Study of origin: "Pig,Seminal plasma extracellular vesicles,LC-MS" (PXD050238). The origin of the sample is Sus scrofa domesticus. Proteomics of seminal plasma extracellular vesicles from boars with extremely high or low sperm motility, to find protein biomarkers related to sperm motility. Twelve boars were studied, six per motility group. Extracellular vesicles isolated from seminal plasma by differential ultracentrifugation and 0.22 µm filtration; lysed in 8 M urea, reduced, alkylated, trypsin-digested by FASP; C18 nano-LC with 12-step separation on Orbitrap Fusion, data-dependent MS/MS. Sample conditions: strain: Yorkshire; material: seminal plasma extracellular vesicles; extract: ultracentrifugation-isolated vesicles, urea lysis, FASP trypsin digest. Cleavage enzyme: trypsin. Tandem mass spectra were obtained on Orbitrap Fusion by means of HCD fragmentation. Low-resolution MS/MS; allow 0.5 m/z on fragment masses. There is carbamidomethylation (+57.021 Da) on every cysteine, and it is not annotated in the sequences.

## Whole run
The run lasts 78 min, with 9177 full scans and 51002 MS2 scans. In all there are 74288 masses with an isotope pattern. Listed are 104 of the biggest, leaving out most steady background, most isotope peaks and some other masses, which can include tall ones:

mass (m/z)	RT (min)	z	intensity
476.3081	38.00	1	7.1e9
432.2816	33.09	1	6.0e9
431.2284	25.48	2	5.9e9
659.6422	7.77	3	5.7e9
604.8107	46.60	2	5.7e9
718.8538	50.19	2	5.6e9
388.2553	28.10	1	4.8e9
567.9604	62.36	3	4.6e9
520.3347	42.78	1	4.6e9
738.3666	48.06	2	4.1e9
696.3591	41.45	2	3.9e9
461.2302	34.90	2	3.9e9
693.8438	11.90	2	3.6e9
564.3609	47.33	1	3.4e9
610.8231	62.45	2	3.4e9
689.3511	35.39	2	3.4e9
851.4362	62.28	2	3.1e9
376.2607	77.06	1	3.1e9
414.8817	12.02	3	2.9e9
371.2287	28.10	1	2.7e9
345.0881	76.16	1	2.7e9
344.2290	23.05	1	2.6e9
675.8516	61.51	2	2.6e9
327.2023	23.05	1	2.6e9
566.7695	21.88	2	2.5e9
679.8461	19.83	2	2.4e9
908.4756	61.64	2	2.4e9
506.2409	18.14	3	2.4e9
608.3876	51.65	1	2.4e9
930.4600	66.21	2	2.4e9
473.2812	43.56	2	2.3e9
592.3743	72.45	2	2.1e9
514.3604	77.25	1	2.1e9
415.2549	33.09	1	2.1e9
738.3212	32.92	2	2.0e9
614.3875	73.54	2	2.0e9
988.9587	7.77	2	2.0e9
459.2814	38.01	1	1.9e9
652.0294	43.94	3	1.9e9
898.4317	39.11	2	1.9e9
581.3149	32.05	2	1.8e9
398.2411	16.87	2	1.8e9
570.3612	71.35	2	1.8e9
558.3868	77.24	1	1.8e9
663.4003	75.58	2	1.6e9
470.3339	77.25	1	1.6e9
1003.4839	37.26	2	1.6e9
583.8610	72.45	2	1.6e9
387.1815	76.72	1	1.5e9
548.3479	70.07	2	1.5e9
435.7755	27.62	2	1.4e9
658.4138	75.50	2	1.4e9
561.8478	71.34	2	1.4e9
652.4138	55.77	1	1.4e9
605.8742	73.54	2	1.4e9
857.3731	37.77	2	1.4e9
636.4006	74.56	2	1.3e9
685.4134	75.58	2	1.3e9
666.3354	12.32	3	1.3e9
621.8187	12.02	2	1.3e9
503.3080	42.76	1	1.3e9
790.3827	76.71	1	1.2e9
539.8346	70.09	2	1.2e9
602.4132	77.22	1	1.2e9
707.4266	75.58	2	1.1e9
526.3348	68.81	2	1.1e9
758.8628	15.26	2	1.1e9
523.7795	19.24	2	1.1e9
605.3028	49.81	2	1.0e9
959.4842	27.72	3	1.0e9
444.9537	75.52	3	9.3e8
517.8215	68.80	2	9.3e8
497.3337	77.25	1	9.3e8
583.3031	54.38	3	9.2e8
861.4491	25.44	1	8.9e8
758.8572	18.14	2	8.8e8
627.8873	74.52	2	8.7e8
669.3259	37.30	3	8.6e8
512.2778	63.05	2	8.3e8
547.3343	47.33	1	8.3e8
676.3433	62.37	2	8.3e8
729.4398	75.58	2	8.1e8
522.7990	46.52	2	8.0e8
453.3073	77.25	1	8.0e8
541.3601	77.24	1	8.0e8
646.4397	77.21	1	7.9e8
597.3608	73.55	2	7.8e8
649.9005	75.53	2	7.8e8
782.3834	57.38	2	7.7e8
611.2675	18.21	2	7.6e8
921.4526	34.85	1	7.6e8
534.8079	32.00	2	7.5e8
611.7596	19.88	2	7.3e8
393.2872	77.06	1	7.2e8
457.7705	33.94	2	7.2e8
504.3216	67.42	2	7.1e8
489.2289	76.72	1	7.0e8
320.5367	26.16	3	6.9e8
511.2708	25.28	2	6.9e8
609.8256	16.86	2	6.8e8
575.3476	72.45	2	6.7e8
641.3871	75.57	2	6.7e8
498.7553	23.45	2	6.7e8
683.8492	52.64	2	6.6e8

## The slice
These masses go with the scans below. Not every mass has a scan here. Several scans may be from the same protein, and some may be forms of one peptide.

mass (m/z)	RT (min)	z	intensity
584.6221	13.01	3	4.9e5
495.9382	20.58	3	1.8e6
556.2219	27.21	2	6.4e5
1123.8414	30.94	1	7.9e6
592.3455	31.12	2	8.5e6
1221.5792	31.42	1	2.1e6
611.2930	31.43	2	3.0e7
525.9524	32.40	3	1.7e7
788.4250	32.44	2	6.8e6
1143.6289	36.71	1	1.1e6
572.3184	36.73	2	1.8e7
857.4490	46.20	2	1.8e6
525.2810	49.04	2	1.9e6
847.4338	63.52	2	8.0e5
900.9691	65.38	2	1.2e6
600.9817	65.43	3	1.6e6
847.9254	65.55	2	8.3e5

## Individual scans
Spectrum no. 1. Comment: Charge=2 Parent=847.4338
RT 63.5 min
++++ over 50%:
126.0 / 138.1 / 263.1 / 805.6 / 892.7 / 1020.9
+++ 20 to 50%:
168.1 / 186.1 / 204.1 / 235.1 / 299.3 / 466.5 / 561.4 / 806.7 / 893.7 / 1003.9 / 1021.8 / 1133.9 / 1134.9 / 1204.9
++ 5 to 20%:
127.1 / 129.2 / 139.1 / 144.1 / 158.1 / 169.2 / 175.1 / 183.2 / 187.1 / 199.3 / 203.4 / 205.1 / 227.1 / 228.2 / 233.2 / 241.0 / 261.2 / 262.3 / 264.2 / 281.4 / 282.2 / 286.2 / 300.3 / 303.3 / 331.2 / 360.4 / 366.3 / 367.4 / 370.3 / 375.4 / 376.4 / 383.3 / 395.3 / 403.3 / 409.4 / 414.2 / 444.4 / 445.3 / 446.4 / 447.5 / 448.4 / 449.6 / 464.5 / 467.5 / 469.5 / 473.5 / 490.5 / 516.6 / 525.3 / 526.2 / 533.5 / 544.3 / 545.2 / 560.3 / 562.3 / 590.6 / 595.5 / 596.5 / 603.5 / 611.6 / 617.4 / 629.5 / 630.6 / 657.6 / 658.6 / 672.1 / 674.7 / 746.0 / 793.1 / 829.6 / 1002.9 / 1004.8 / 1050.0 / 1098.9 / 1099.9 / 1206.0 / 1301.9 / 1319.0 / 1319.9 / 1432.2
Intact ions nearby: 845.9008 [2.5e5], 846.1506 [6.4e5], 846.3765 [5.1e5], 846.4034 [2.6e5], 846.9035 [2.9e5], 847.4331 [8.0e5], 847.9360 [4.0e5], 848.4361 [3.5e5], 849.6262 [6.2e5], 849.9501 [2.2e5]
Top hit: DFLNALQSPIEYQR
ID confidence: almost certain
Alternatives: none found
Peak labels: 175.1 is y1, 235.1 is a2, 263.1 is b2, 303.3 is y2, 376.4 is b3, 449.6 is y3-NH3, 466.5 is y3, 467.5 is y3 iso1, 473.5 is b4-NH3, 490.5 is b4, 533.5 is a5, 544.3 is b5-NH3, 561.4 is b5, 562.3 is b5 iso1, 595.5 is y4, 596.5 is y4 iso1, 657.6 is b6-NH3, 674.7 is b6, 805.6 is y6, 806.7 is y6 iso1, 892.7 is y7, 893.7 is y7 iso1, 1020.9 is y8, 1021.8 is y8 iso1, 1133.9 is y9, 1134.9 is y9 iso1, 1204.9 is y10, 1206.0 is y10 iso1, 1301.9 is y11-NH3, 1319.0 is y11, 1319.9 is y11 iso1

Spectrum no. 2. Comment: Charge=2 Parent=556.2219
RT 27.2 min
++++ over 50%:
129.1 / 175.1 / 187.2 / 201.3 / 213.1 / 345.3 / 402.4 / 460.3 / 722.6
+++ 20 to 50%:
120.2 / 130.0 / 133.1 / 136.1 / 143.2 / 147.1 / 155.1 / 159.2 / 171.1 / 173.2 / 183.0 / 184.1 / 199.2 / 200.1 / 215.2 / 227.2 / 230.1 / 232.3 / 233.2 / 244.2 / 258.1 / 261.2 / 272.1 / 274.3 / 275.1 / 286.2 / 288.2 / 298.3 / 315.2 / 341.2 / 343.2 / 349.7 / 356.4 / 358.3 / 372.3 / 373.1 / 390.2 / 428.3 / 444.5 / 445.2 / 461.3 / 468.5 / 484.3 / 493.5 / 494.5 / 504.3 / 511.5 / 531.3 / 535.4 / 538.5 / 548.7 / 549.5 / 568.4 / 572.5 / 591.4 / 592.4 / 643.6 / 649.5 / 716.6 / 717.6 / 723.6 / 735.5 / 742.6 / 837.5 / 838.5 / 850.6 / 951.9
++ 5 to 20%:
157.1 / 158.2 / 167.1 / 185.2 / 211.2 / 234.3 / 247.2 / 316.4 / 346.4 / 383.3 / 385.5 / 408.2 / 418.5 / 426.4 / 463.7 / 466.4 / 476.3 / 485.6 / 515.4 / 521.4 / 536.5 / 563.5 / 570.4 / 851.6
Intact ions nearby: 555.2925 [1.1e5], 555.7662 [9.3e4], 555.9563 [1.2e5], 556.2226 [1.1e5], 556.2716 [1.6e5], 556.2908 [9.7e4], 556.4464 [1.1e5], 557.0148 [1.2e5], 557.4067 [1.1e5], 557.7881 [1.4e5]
Top hit: CNDMMN[Deamidated]LGR
ID confidence: almost certain
Alternatives: none found
Peak labels: 133.1 is a1, 175.1 is y1, 232.3 is y2, 247.2 is a2, 258.1 is b2-NH3, 275.1 is b2, 345.3 is y3, 372.3 is b3-H2O, 373.1 is b3-NH3, 390.2 is b3, 460.3 is y4, 461.3 is y4 iso1, 591.4 is y5, 592.4 is y5 iso1, 722.6 is y6, 723.6 is y6 iso1, 837.5 is y7, 838.5 is y7 iso1

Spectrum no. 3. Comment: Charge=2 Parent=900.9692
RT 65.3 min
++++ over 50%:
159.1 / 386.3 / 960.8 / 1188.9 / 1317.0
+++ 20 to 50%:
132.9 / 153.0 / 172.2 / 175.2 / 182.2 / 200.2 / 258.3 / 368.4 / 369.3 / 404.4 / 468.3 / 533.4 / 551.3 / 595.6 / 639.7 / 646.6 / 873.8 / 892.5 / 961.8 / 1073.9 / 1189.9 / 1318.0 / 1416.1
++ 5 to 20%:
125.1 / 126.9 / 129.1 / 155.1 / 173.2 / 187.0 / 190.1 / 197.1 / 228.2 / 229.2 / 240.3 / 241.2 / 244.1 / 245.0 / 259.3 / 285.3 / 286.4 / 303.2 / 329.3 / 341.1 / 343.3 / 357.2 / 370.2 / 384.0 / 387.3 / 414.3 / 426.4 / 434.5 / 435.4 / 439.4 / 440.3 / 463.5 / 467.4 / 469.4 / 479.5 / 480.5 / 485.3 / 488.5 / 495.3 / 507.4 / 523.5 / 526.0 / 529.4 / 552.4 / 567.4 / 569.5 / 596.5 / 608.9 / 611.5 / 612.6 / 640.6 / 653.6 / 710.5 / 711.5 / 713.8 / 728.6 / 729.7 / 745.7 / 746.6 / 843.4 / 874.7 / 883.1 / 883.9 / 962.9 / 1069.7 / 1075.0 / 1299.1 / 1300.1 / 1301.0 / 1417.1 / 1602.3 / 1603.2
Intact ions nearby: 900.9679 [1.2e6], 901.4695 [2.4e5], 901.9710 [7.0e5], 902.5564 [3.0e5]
Top hit: QAWVQDISQVLETQR
ID confidence: almost certain
Alternatives: none found
Peak labels: 159.1 is Imm-W, 172.2 is a2, 175.2 is y1, 182.2 is b2-H2O, 200.2 is b2, 286.4 is y2-NH3, 303.2 is y2, 368.4 is b3-H2O, 369.3 is b3-NH3, 370.2 is b3-NH3 iso1, 386.3 is b3, 387.3 is b3 iso1, 404.4 is y3, 467.4 is b4-H2O, 468.3 is b4-NH3, 469.4 is b4-NH3 iso1, 485.3 is b4, 533.4 is y4, 646.6 is y5, 710.5 is b6-H2O, 745.7 is y6, 746.6 is y6 iso1, 873.8 is y7, 874.7 is y7 iso1, 960.8 is y8, 961.8 is y8 iso1, 1073.9 is y9, 1075.0 is y9 iso1, 1188.9 is y10, 1189.9 is y10 iso1, 1317.0 is y11, 1318.0 is y11 iso1, 1416.1 is y12, 1417.1 is y12 iso1

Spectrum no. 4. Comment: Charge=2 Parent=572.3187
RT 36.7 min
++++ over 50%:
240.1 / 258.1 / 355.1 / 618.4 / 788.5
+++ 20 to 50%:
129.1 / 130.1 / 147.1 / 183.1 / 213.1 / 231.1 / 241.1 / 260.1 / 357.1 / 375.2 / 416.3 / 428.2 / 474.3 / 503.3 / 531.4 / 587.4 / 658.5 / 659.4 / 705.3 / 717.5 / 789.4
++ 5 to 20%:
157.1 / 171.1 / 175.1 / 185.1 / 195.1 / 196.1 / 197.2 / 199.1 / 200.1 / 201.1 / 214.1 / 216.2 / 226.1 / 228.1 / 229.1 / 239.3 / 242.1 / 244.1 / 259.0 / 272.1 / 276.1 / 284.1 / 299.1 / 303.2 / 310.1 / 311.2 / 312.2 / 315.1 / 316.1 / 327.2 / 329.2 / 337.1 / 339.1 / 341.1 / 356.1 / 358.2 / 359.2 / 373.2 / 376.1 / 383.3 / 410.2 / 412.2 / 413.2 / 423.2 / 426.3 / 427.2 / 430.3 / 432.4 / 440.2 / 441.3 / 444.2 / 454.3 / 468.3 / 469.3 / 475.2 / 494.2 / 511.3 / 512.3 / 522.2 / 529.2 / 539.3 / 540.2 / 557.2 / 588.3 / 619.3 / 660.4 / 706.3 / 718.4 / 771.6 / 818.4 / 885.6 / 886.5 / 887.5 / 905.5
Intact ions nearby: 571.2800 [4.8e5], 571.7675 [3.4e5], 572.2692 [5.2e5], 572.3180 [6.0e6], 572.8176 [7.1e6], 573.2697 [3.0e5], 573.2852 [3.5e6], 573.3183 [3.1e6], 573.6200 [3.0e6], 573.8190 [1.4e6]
Top hit: EENLALVVEK
ID confidence: almost certain
Alternatives: none found
Peak labels: 129.1 is y1-H2O, 147.1 is y1, 231.1 is a2, 276.1 is y2, 355.1 is b3-H2O, 373.2 is b3, 375.2 is y3, 376.1 is y3 iso1, 468.3 is b4-H2O, 474.3 is y4, 475.2 is y4 iso1, 529.2 is a5, 539.3 is b5-H2O, 557.2 is b5, 587.4 is y5, 658.5 is y6, 659.4 is y6 iso1, 771.6 is y7, 885.6 is y8

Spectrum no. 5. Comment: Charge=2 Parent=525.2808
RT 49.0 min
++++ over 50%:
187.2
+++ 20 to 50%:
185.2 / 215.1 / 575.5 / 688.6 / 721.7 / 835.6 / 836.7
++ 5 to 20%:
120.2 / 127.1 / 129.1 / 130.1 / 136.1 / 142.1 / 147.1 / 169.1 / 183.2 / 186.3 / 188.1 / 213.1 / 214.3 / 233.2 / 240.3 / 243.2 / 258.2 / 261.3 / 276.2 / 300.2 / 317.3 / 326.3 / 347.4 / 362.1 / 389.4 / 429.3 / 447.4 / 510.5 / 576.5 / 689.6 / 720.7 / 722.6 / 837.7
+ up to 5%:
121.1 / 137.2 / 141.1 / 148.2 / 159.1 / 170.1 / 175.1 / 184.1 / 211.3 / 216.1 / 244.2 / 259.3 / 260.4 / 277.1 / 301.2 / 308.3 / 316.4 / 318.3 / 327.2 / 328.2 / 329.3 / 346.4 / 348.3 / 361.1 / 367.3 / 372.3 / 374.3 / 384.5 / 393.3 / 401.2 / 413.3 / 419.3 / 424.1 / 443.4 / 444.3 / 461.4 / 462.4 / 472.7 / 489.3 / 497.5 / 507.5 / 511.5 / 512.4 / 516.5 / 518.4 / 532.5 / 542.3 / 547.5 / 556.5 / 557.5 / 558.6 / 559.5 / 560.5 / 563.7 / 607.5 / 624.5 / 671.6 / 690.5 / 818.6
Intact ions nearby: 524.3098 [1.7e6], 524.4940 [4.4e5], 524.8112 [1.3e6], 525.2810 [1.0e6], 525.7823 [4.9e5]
Top hit: DVFLGELEK
ID confidence: almost certain
Alternatives: none found
Peak labels: 120.2 is Imm-F, 129.1 is y1-H2O, 147.1 is y1, 187.2 is a2, 215.1 is b2, 276.2 is y2, 389.4 is y3, 518.4 is y4, 532.5 is b5, 575.5 is y5, 576.5 is y5 iso1, 688.6 is y6, 689.6 is y6 iso1, 835.6 is y7, 836.7 is y7 iso1

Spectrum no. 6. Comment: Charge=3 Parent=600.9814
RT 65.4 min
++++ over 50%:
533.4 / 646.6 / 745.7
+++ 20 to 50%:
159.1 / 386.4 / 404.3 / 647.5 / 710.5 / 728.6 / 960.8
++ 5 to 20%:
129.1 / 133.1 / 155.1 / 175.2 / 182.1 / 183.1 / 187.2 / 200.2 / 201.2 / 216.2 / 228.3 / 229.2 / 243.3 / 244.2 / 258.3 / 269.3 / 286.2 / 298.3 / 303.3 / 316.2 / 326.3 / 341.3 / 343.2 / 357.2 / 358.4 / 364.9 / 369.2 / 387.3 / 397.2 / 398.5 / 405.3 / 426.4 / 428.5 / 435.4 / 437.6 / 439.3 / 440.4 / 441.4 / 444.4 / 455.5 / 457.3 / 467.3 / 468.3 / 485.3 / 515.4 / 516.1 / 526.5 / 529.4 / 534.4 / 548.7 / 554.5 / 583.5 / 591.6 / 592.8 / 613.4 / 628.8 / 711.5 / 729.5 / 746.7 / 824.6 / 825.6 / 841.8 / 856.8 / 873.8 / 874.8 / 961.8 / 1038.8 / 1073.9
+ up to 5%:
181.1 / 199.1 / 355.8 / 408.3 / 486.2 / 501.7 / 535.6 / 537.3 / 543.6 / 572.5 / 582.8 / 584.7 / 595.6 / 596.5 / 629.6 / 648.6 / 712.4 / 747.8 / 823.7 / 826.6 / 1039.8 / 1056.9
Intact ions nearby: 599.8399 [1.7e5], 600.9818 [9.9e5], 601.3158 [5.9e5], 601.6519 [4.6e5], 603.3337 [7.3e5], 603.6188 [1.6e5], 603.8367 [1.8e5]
Same neutral mass as scan 3, at another charge and at about the same time. The peaks in common include that scan's y2, y3, y4, y5, y6, y7, y8 and y9.
Top hit: QAWVQDISQVLETQR
ID confidence: almost certain
Alternatives: none found
Peak labels: 159.1 is Imm-W, 175.2 is y1, 200.2 is b2, 303.3 is y2, 358.4 is a3, 386.4 is b3, 387.3 is b3 iso1, 404.3 is y3, 405.3 is y3 iso1, 428.5 is y7-H2O(2+), 437.6 is y7(2+), 468.3 is b4-NH3, 485.3 is b4, 515.4 is y4-H2O, 533.4 is y4, 534.4 is y4 iso1, 613.4 is b5, 646.6 is y5, 647.5 is y5 iso1, 710.5 is b6-H2O, 728.6 is b6, 729.5 is b6 iso1, 745.7 is y6, 746.7 is y6 iso1, 873.8 is y7, 874.8 is y7 iso1, 960.8 is y8, 961.8 is y8 iso1, 1073.9 is y9

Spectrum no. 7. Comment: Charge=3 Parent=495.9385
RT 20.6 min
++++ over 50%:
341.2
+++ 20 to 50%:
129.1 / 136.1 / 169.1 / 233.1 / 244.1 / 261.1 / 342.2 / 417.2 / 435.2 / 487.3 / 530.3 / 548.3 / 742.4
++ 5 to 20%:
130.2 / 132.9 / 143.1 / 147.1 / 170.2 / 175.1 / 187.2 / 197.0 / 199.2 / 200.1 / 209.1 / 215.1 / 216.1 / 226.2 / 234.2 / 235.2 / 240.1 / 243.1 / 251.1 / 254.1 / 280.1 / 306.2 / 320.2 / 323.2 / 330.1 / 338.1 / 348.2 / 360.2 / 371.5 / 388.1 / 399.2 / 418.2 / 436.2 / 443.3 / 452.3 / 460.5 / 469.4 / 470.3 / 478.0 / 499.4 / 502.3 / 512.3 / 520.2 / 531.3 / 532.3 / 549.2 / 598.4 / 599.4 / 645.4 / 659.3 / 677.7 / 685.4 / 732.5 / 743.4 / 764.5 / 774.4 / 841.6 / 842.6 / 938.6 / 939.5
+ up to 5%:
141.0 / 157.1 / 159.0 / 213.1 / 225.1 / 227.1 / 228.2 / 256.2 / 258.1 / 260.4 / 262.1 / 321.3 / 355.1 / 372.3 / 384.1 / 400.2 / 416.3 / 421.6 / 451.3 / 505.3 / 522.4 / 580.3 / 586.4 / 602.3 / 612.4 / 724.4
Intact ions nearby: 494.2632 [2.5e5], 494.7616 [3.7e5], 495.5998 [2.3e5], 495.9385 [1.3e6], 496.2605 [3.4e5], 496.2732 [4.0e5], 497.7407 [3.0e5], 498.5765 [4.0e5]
Top hit: PYSSIPVGSEKPPK
ID confidence: almost certain
Alternatives: none found
Peak labels: 129.1 is y1-H2O, 136.1 is Imm-Y, 147.1 is y1, 233.1 is a2, 235.2 is y4(2+), 243.1 is b2-H2O, 244.1 is y2 or b2-NH3, 261.1 is b2, 320.2 is a3, 323.2 is y3-H2O or b6(2+), 330.1 is b3-H2O, 341.2 is y3, 348.2 is b3, 417.2 is b4-H2O, 418.2 is b4-H2O iso1, 435.2 is b4, 436.2 is b4 iso1, 451.3 is y4-H2O, 452.3 is y4-NH3, 469.4 is y4, 470.3 is y9(2+), 520.2 is a5, 530.3 is b5-H2O, 531.3 is b5-H2O iso1, 548.3 is b5, 549.2 is b5 iso1, 598.4 is y5, 599.4 is y5 iso1, 645.4 is b6, 685.4 is y6, 742.4 is y7, 743.4 is y7 iso1, 841.6 is y8, 842.6 is y8 iso1, 938.6 is y9, 939.5 is y9 iso1

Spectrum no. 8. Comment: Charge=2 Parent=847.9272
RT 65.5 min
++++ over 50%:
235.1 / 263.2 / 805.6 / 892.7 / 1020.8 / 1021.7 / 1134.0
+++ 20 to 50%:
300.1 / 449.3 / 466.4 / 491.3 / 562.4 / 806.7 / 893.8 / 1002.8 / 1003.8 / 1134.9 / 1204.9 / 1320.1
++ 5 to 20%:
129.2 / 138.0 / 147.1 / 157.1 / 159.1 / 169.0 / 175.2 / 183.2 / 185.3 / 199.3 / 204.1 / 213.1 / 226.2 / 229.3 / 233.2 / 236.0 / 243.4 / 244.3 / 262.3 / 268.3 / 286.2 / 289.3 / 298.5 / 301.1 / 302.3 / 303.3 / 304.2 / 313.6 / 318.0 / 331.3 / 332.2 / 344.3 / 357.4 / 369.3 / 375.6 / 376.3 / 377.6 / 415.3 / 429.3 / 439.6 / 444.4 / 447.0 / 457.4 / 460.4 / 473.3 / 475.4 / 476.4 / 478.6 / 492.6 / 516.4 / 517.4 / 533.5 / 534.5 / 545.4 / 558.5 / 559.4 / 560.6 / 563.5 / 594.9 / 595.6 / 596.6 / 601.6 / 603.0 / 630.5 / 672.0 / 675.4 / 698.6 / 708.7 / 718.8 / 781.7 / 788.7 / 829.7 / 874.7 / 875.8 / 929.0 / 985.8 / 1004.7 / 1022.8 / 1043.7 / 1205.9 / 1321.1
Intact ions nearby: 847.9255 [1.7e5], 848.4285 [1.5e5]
Relative to scan 1, this peptide measures about 0.99 Da heavier. The peaks in common include that scan's y2, y3, y4, y6, y7, y8, y9 and y10.
Top hit: DFLN[Deamidated]ALQSPIEYQR
ID confidence: almost certain
Alternatives: none found
Peak labels: 175.2 is y1, 235.1 is a2, 263.2 is b2, 303.3 is y2, 376.3 is b3, 447.0 is y7(2+), 449.3 is y3-NH3, 466.4 is y3, 473.3 is b4-H2O, 491.3 is b4, 534.5 is a5, 545.4 is b5-NH3, 562.4 is b5, 595.6 is y4, 603.0 is y10(2+), 675.4 is b6, 708.7 is y5, 805.6 is y6, 806.7 is y6 iso1, 874.7 is y7-H2O, 892.7 is y7, 893.8 is y7 iso1, 1020.8 is y8, 1021.7 is y8 iso1, 1134.0 is y9, 1134.9 is y9 iso1, 1204.9 is y10, 1205.9 is y10 iso1

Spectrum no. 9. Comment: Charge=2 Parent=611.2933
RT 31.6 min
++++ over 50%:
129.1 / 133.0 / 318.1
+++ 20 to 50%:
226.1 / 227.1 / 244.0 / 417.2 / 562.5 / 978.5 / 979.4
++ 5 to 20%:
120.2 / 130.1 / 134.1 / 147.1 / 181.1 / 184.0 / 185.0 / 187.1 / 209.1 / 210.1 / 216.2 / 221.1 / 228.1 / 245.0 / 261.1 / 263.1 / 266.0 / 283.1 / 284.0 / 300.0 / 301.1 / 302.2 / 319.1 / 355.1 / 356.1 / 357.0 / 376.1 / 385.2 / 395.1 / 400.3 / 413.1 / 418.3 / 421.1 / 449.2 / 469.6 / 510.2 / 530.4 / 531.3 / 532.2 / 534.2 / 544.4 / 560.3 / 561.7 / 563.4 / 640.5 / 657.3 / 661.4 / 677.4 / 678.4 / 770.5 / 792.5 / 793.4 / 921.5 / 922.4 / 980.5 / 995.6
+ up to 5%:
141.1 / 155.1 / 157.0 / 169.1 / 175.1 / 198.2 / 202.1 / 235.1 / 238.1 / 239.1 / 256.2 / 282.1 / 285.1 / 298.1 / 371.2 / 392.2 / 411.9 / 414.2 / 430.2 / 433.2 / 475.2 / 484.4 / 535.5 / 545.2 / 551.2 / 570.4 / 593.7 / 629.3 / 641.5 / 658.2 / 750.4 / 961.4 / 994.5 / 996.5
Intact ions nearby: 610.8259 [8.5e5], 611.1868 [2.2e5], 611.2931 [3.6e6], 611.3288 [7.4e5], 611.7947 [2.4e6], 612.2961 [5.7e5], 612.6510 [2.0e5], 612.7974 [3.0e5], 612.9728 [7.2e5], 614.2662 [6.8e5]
Top hit: DQGEDFLVGNK
ID confidence: almost certain
Alternatives: none found
Peak labels: 129.1 is y1-H2O, 147.1 is y1, 226.1 is b2-H2O, 227.1 is b2-NH3, 244.0 is b2, 261.1 is y2, 283.1 is b3-H2O, 301.1 is b3, 318.1 is y3, 413.1 is b4-NH3, 414.2 is b4-NH3 iso1, 417.2 is y4, 418.3 is y4 iso1, 430.2 is b4, 530.4 is y5, 531.3 is y5 iso1, 677.4 is y6, 792.5 is y7, 793.4 is y7 iso1, 921.5 is y8, 978.5 is y9

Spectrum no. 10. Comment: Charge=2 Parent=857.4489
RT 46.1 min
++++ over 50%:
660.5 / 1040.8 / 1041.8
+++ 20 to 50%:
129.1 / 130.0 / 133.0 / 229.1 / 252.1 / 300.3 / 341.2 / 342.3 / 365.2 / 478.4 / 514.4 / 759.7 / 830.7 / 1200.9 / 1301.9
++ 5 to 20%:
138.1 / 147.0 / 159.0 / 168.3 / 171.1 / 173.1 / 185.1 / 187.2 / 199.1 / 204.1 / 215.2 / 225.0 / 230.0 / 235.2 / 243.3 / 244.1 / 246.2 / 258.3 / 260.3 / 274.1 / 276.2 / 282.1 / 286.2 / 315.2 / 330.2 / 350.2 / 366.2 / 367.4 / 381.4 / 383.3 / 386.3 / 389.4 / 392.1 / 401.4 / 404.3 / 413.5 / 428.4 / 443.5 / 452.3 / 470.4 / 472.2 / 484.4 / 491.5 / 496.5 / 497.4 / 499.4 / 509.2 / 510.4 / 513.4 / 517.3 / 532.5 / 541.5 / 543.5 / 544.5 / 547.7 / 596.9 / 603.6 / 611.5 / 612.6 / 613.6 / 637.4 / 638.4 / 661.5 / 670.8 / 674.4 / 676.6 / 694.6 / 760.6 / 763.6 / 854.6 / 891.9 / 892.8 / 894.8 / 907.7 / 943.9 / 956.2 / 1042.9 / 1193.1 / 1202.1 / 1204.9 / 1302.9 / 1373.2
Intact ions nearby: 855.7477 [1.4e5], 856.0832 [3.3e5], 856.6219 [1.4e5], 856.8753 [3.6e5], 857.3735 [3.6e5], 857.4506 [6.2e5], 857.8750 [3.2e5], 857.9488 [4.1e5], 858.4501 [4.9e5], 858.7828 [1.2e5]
Top hit: IDLATCPLAVGAQQEK
ID confidence: almost certain
Alternatives: none found
Peak labels: 229.1 is b2, 258.3 is y2-H2O, 276.2 is y2, 342.3 is b3, 404.3 is y3, 413.5 is b4, 496.5 is b5-H2O, 514.4 is b5 or y4-H2O, 532.5 is y4, 603.6 is y5, 660.5 is y6, 661.5 is y6 iso1, 674.4 is b6, 759.7 is y7, 830.7 is y8, 943.9 is y9, 1040.8 is y10, 1041.8 is y10 iso1, 1200.9 is y11, 1202.1 is y11 iso1, 1301.9 is y12, 1302.9 is y12 iso1

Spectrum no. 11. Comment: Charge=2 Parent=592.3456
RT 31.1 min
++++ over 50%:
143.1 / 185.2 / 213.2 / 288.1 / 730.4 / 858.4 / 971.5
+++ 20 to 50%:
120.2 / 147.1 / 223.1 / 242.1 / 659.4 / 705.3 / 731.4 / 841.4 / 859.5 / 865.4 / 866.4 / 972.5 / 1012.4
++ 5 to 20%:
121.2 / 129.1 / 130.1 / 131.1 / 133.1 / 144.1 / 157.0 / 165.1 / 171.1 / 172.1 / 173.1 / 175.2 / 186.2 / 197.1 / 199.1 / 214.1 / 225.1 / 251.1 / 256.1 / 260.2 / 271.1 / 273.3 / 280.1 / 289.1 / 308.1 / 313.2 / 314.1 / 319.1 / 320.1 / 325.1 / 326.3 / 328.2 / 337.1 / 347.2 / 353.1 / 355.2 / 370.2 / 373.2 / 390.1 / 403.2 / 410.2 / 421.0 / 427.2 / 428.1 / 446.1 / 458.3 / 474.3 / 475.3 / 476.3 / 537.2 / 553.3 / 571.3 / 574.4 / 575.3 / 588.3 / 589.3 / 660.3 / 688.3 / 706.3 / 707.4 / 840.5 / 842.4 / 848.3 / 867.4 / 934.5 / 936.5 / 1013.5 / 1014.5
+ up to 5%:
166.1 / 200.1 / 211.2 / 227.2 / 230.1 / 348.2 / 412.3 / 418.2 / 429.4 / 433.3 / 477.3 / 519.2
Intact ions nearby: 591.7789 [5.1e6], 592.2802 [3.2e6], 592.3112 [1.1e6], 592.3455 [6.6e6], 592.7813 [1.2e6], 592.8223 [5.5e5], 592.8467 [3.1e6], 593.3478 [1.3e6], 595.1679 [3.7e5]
Top hit: VILQAANADIR
ID confidence: almost certain
Alternatives: none found
Peak labels: 175.2 is y1, 185.2 is a2, 213.2 is b2, 271.1 is y2-NH3, 288.1 is y2, 403.2 is y3, 474.3 is y4, 571.3 is y5-NH3, 588.3 is y5, 589.3 is y5 iso1, 659.4 is y6, 660.3 is y6 iso1, 730.4 is y7, 731.4 is y7 iso1, 840.5 is y8-H2O, 841.4 is y8-NH3, 842.4 is y8-NH3 iso1, 858.4 is y8, 859.5 is y8 iso1, 971.5 is y9, 972.5 is y9 iso1

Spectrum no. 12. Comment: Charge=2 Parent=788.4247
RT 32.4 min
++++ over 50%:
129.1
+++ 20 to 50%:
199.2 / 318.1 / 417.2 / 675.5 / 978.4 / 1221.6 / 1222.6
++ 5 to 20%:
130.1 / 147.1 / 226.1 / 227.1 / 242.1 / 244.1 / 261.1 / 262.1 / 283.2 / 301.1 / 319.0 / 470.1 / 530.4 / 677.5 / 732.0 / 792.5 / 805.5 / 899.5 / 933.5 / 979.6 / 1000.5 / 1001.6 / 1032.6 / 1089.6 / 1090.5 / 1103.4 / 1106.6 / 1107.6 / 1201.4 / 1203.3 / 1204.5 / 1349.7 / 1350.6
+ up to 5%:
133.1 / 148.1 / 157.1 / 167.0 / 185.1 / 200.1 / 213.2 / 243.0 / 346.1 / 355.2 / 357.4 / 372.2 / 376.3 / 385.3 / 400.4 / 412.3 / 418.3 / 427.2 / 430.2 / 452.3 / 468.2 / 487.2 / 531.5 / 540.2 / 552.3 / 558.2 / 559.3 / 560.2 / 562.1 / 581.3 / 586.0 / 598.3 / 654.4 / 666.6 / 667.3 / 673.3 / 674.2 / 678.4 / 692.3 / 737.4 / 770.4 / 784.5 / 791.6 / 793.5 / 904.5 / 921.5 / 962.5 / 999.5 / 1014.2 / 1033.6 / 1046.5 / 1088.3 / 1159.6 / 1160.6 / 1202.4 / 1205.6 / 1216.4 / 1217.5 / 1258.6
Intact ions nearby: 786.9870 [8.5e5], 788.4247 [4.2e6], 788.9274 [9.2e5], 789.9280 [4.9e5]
Relative to scan 9, the neutral mass is about 354.26 Da heavier. The peaks in common include that scan's y1, y2, y3, y4, y5, y6, y8 and y9. Moved by the same mass: scan 9's b2 to 598.3 (b5 here), b4 to 784.5 (b7 here).
Top hit: ILKDQGEDFLVGNK
ID confidence: almost certain
Alternatives: none found
Peak labels: 129.1 is y1-H2O, 147.1 is y1, 199.2 is a2, 227.1 is b2, 244.1 is y2-NH3, 261.1 is y2, 301.1 is y3-NH3, 318.1 is y3, 355.2 is b3, 417.2 is y4, 418.3 is y4 iso1, 452.3 is b4-H2O, 470.1 is b4, 530.4 is y5, 531.5 is y5 iso1, 581.3 is b5-NH3, 598.3 is b5, 675.5 is y12(2+), 677.5 is y6, 678.4 is y6 iso1, 732.0 is y13(2+), 784.5 is b7, 899.5 is b8, 904.5 is y8-NH3, 921.5 is y8, 978.4 is y9, 979.6 is y9 iso1, 1046.5 is b9, 1089.6 is y10-NH3, 1090.5 is y10-NH3 iso1, 1106.6 is y10, 1107.6 is y10 iso1, 1159.6 is b10, 1160.6 is b10 iso1, 1204.5 is y11-NH3, 1205.6 is y11-NH3 iso1, 1221.6 is y11, 1222.6 is y11 iso1, 1258.6 is b11, 1349.7 is y12, 1350.6 is y12 iso1

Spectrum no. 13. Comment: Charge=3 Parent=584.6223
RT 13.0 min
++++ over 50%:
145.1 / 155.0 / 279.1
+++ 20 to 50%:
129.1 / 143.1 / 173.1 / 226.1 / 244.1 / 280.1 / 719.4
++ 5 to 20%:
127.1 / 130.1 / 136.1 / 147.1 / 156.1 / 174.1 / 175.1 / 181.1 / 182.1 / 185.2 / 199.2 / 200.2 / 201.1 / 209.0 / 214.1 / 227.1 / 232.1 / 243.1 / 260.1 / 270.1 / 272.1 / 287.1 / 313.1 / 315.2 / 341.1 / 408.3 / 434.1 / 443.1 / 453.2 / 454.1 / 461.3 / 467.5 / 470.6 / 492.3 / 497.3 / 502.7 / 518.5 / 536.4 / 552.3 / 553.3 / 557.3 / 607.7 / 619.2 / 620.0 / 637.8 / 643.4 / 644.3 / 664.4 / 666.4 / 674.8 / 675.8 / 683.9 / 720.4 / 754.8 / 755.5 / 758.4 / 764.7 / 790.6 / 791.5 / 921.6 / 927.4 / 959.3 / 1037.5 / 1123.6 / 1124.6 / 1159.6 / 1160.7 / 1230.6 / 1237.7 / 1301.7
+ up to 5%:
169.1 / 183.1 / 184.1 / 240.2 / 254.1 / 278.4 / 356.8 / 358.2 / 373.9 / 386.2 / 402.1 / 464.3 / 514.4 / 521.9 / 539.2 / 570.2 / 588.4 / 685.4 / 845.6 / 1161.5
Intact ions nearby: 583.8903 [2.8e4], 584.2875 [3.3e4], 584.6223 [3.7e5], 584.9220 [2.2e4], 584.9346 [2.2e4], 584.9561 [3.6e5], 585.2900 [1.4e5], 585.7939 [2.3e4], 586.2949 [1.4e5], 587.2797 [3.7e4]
Top hit: ATAAAENSDGSIKKEPY
ID confidence: almost certain
Alternatives: none found
Peak labels: 136.1 is Imm-Y, 145.1 is a2, 155.0 is b2-H2O, 173.1 is b2, 226.1 is b3-H2O, 244.1 is b3, 279.1 is y2, 315.2 is b4, 386.2 is b5, 408.3 is y3, 461.3 is y8(2+), 619.2 is y11(2+), 664.4 is y5, 674.8 is y12-H2O(2+), 683.9 is y12(2+), 719.4 is y13(2+), 754.8 is y14(2+), 921.6 is y8, 1123.6 is y10, 1237.7 is y11

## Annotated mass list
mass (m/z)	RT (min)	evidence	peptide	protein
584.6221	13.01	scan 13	ATAAAENSDGSIKKEPY	Uncharacterized protein (A0A4X1TM92)
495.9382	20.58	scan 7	PYSSIPVGSEKPPK	Uncharacterized protein (A0A4X1TM92)
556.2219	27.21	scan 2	CNDMMN[Deamidated]LGR	Uncharacterized protein (A0A4X1TM92)
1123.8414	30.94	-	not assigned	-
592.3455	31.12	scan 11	VILQAANADIR	Uncharacterized protein (A0A4X1TM92)
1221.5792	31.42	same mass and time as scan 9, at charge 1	DQGEDFLVGNK	Glutathione S-transferase (A0A8D1KF14)
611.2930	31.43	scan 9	DQGEDFLVGNK	Glutathione S-transferase (A0A8D1KF14)
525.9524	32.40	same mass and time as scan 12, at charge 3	ILKDQGEDFLVGNK	Glutathione S-transferase (A0A8D1KF14)
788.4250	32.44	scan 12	ILKDQGEDFLVGNK	Glutathione S-transferase (A0A8D1KF14)
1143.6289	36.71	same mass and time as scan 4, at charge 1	EENLALVVEK	Glutathione S-transferase (A0A8D1KF14)
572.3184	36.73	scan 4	EENLALVVEK	Glutathione S-transferase (A0A8D1KF14)
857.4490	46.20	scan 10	IDLATCPLAVGAQQEK	CST6
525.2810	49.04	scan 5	DVFLGELEK	Uncharacterized protein (A0A4X1TM92)
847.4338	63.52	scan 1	DFLNALQSPIEYQR	Uncharacterized protein (A0A4X1TM92)
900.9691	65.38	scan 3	QAWVQDISQVLETQR	Uncharacterized protein (A0A4X1TM92)
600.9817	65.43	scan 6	QAWVQDISQVLETQR	Uncharacterized protein (A0A4X1TM92)
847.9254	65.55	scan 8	DFLN[Deamidated]ALQSPIEYQR	Uncharacterized protein (A0A4X1TM92)

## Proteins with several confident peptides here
- Scans 1, 2, 3, 5, 6, 7, 8, 11 and 13: 7 peptides of Uncharacterized protein (A0A4X1TM92). These scans cover residues 1949-1957, 2062-2070, 2165-2204, 2226-2239 and 2347-2363 of its 2363 residues.
- Scans 4, 9 and 12: 3 peptides of Glutathione S-transferase (LOC100510917, A0A8D1KF14). These scans cover residues 118-127 and 139-152 of its 222 residues.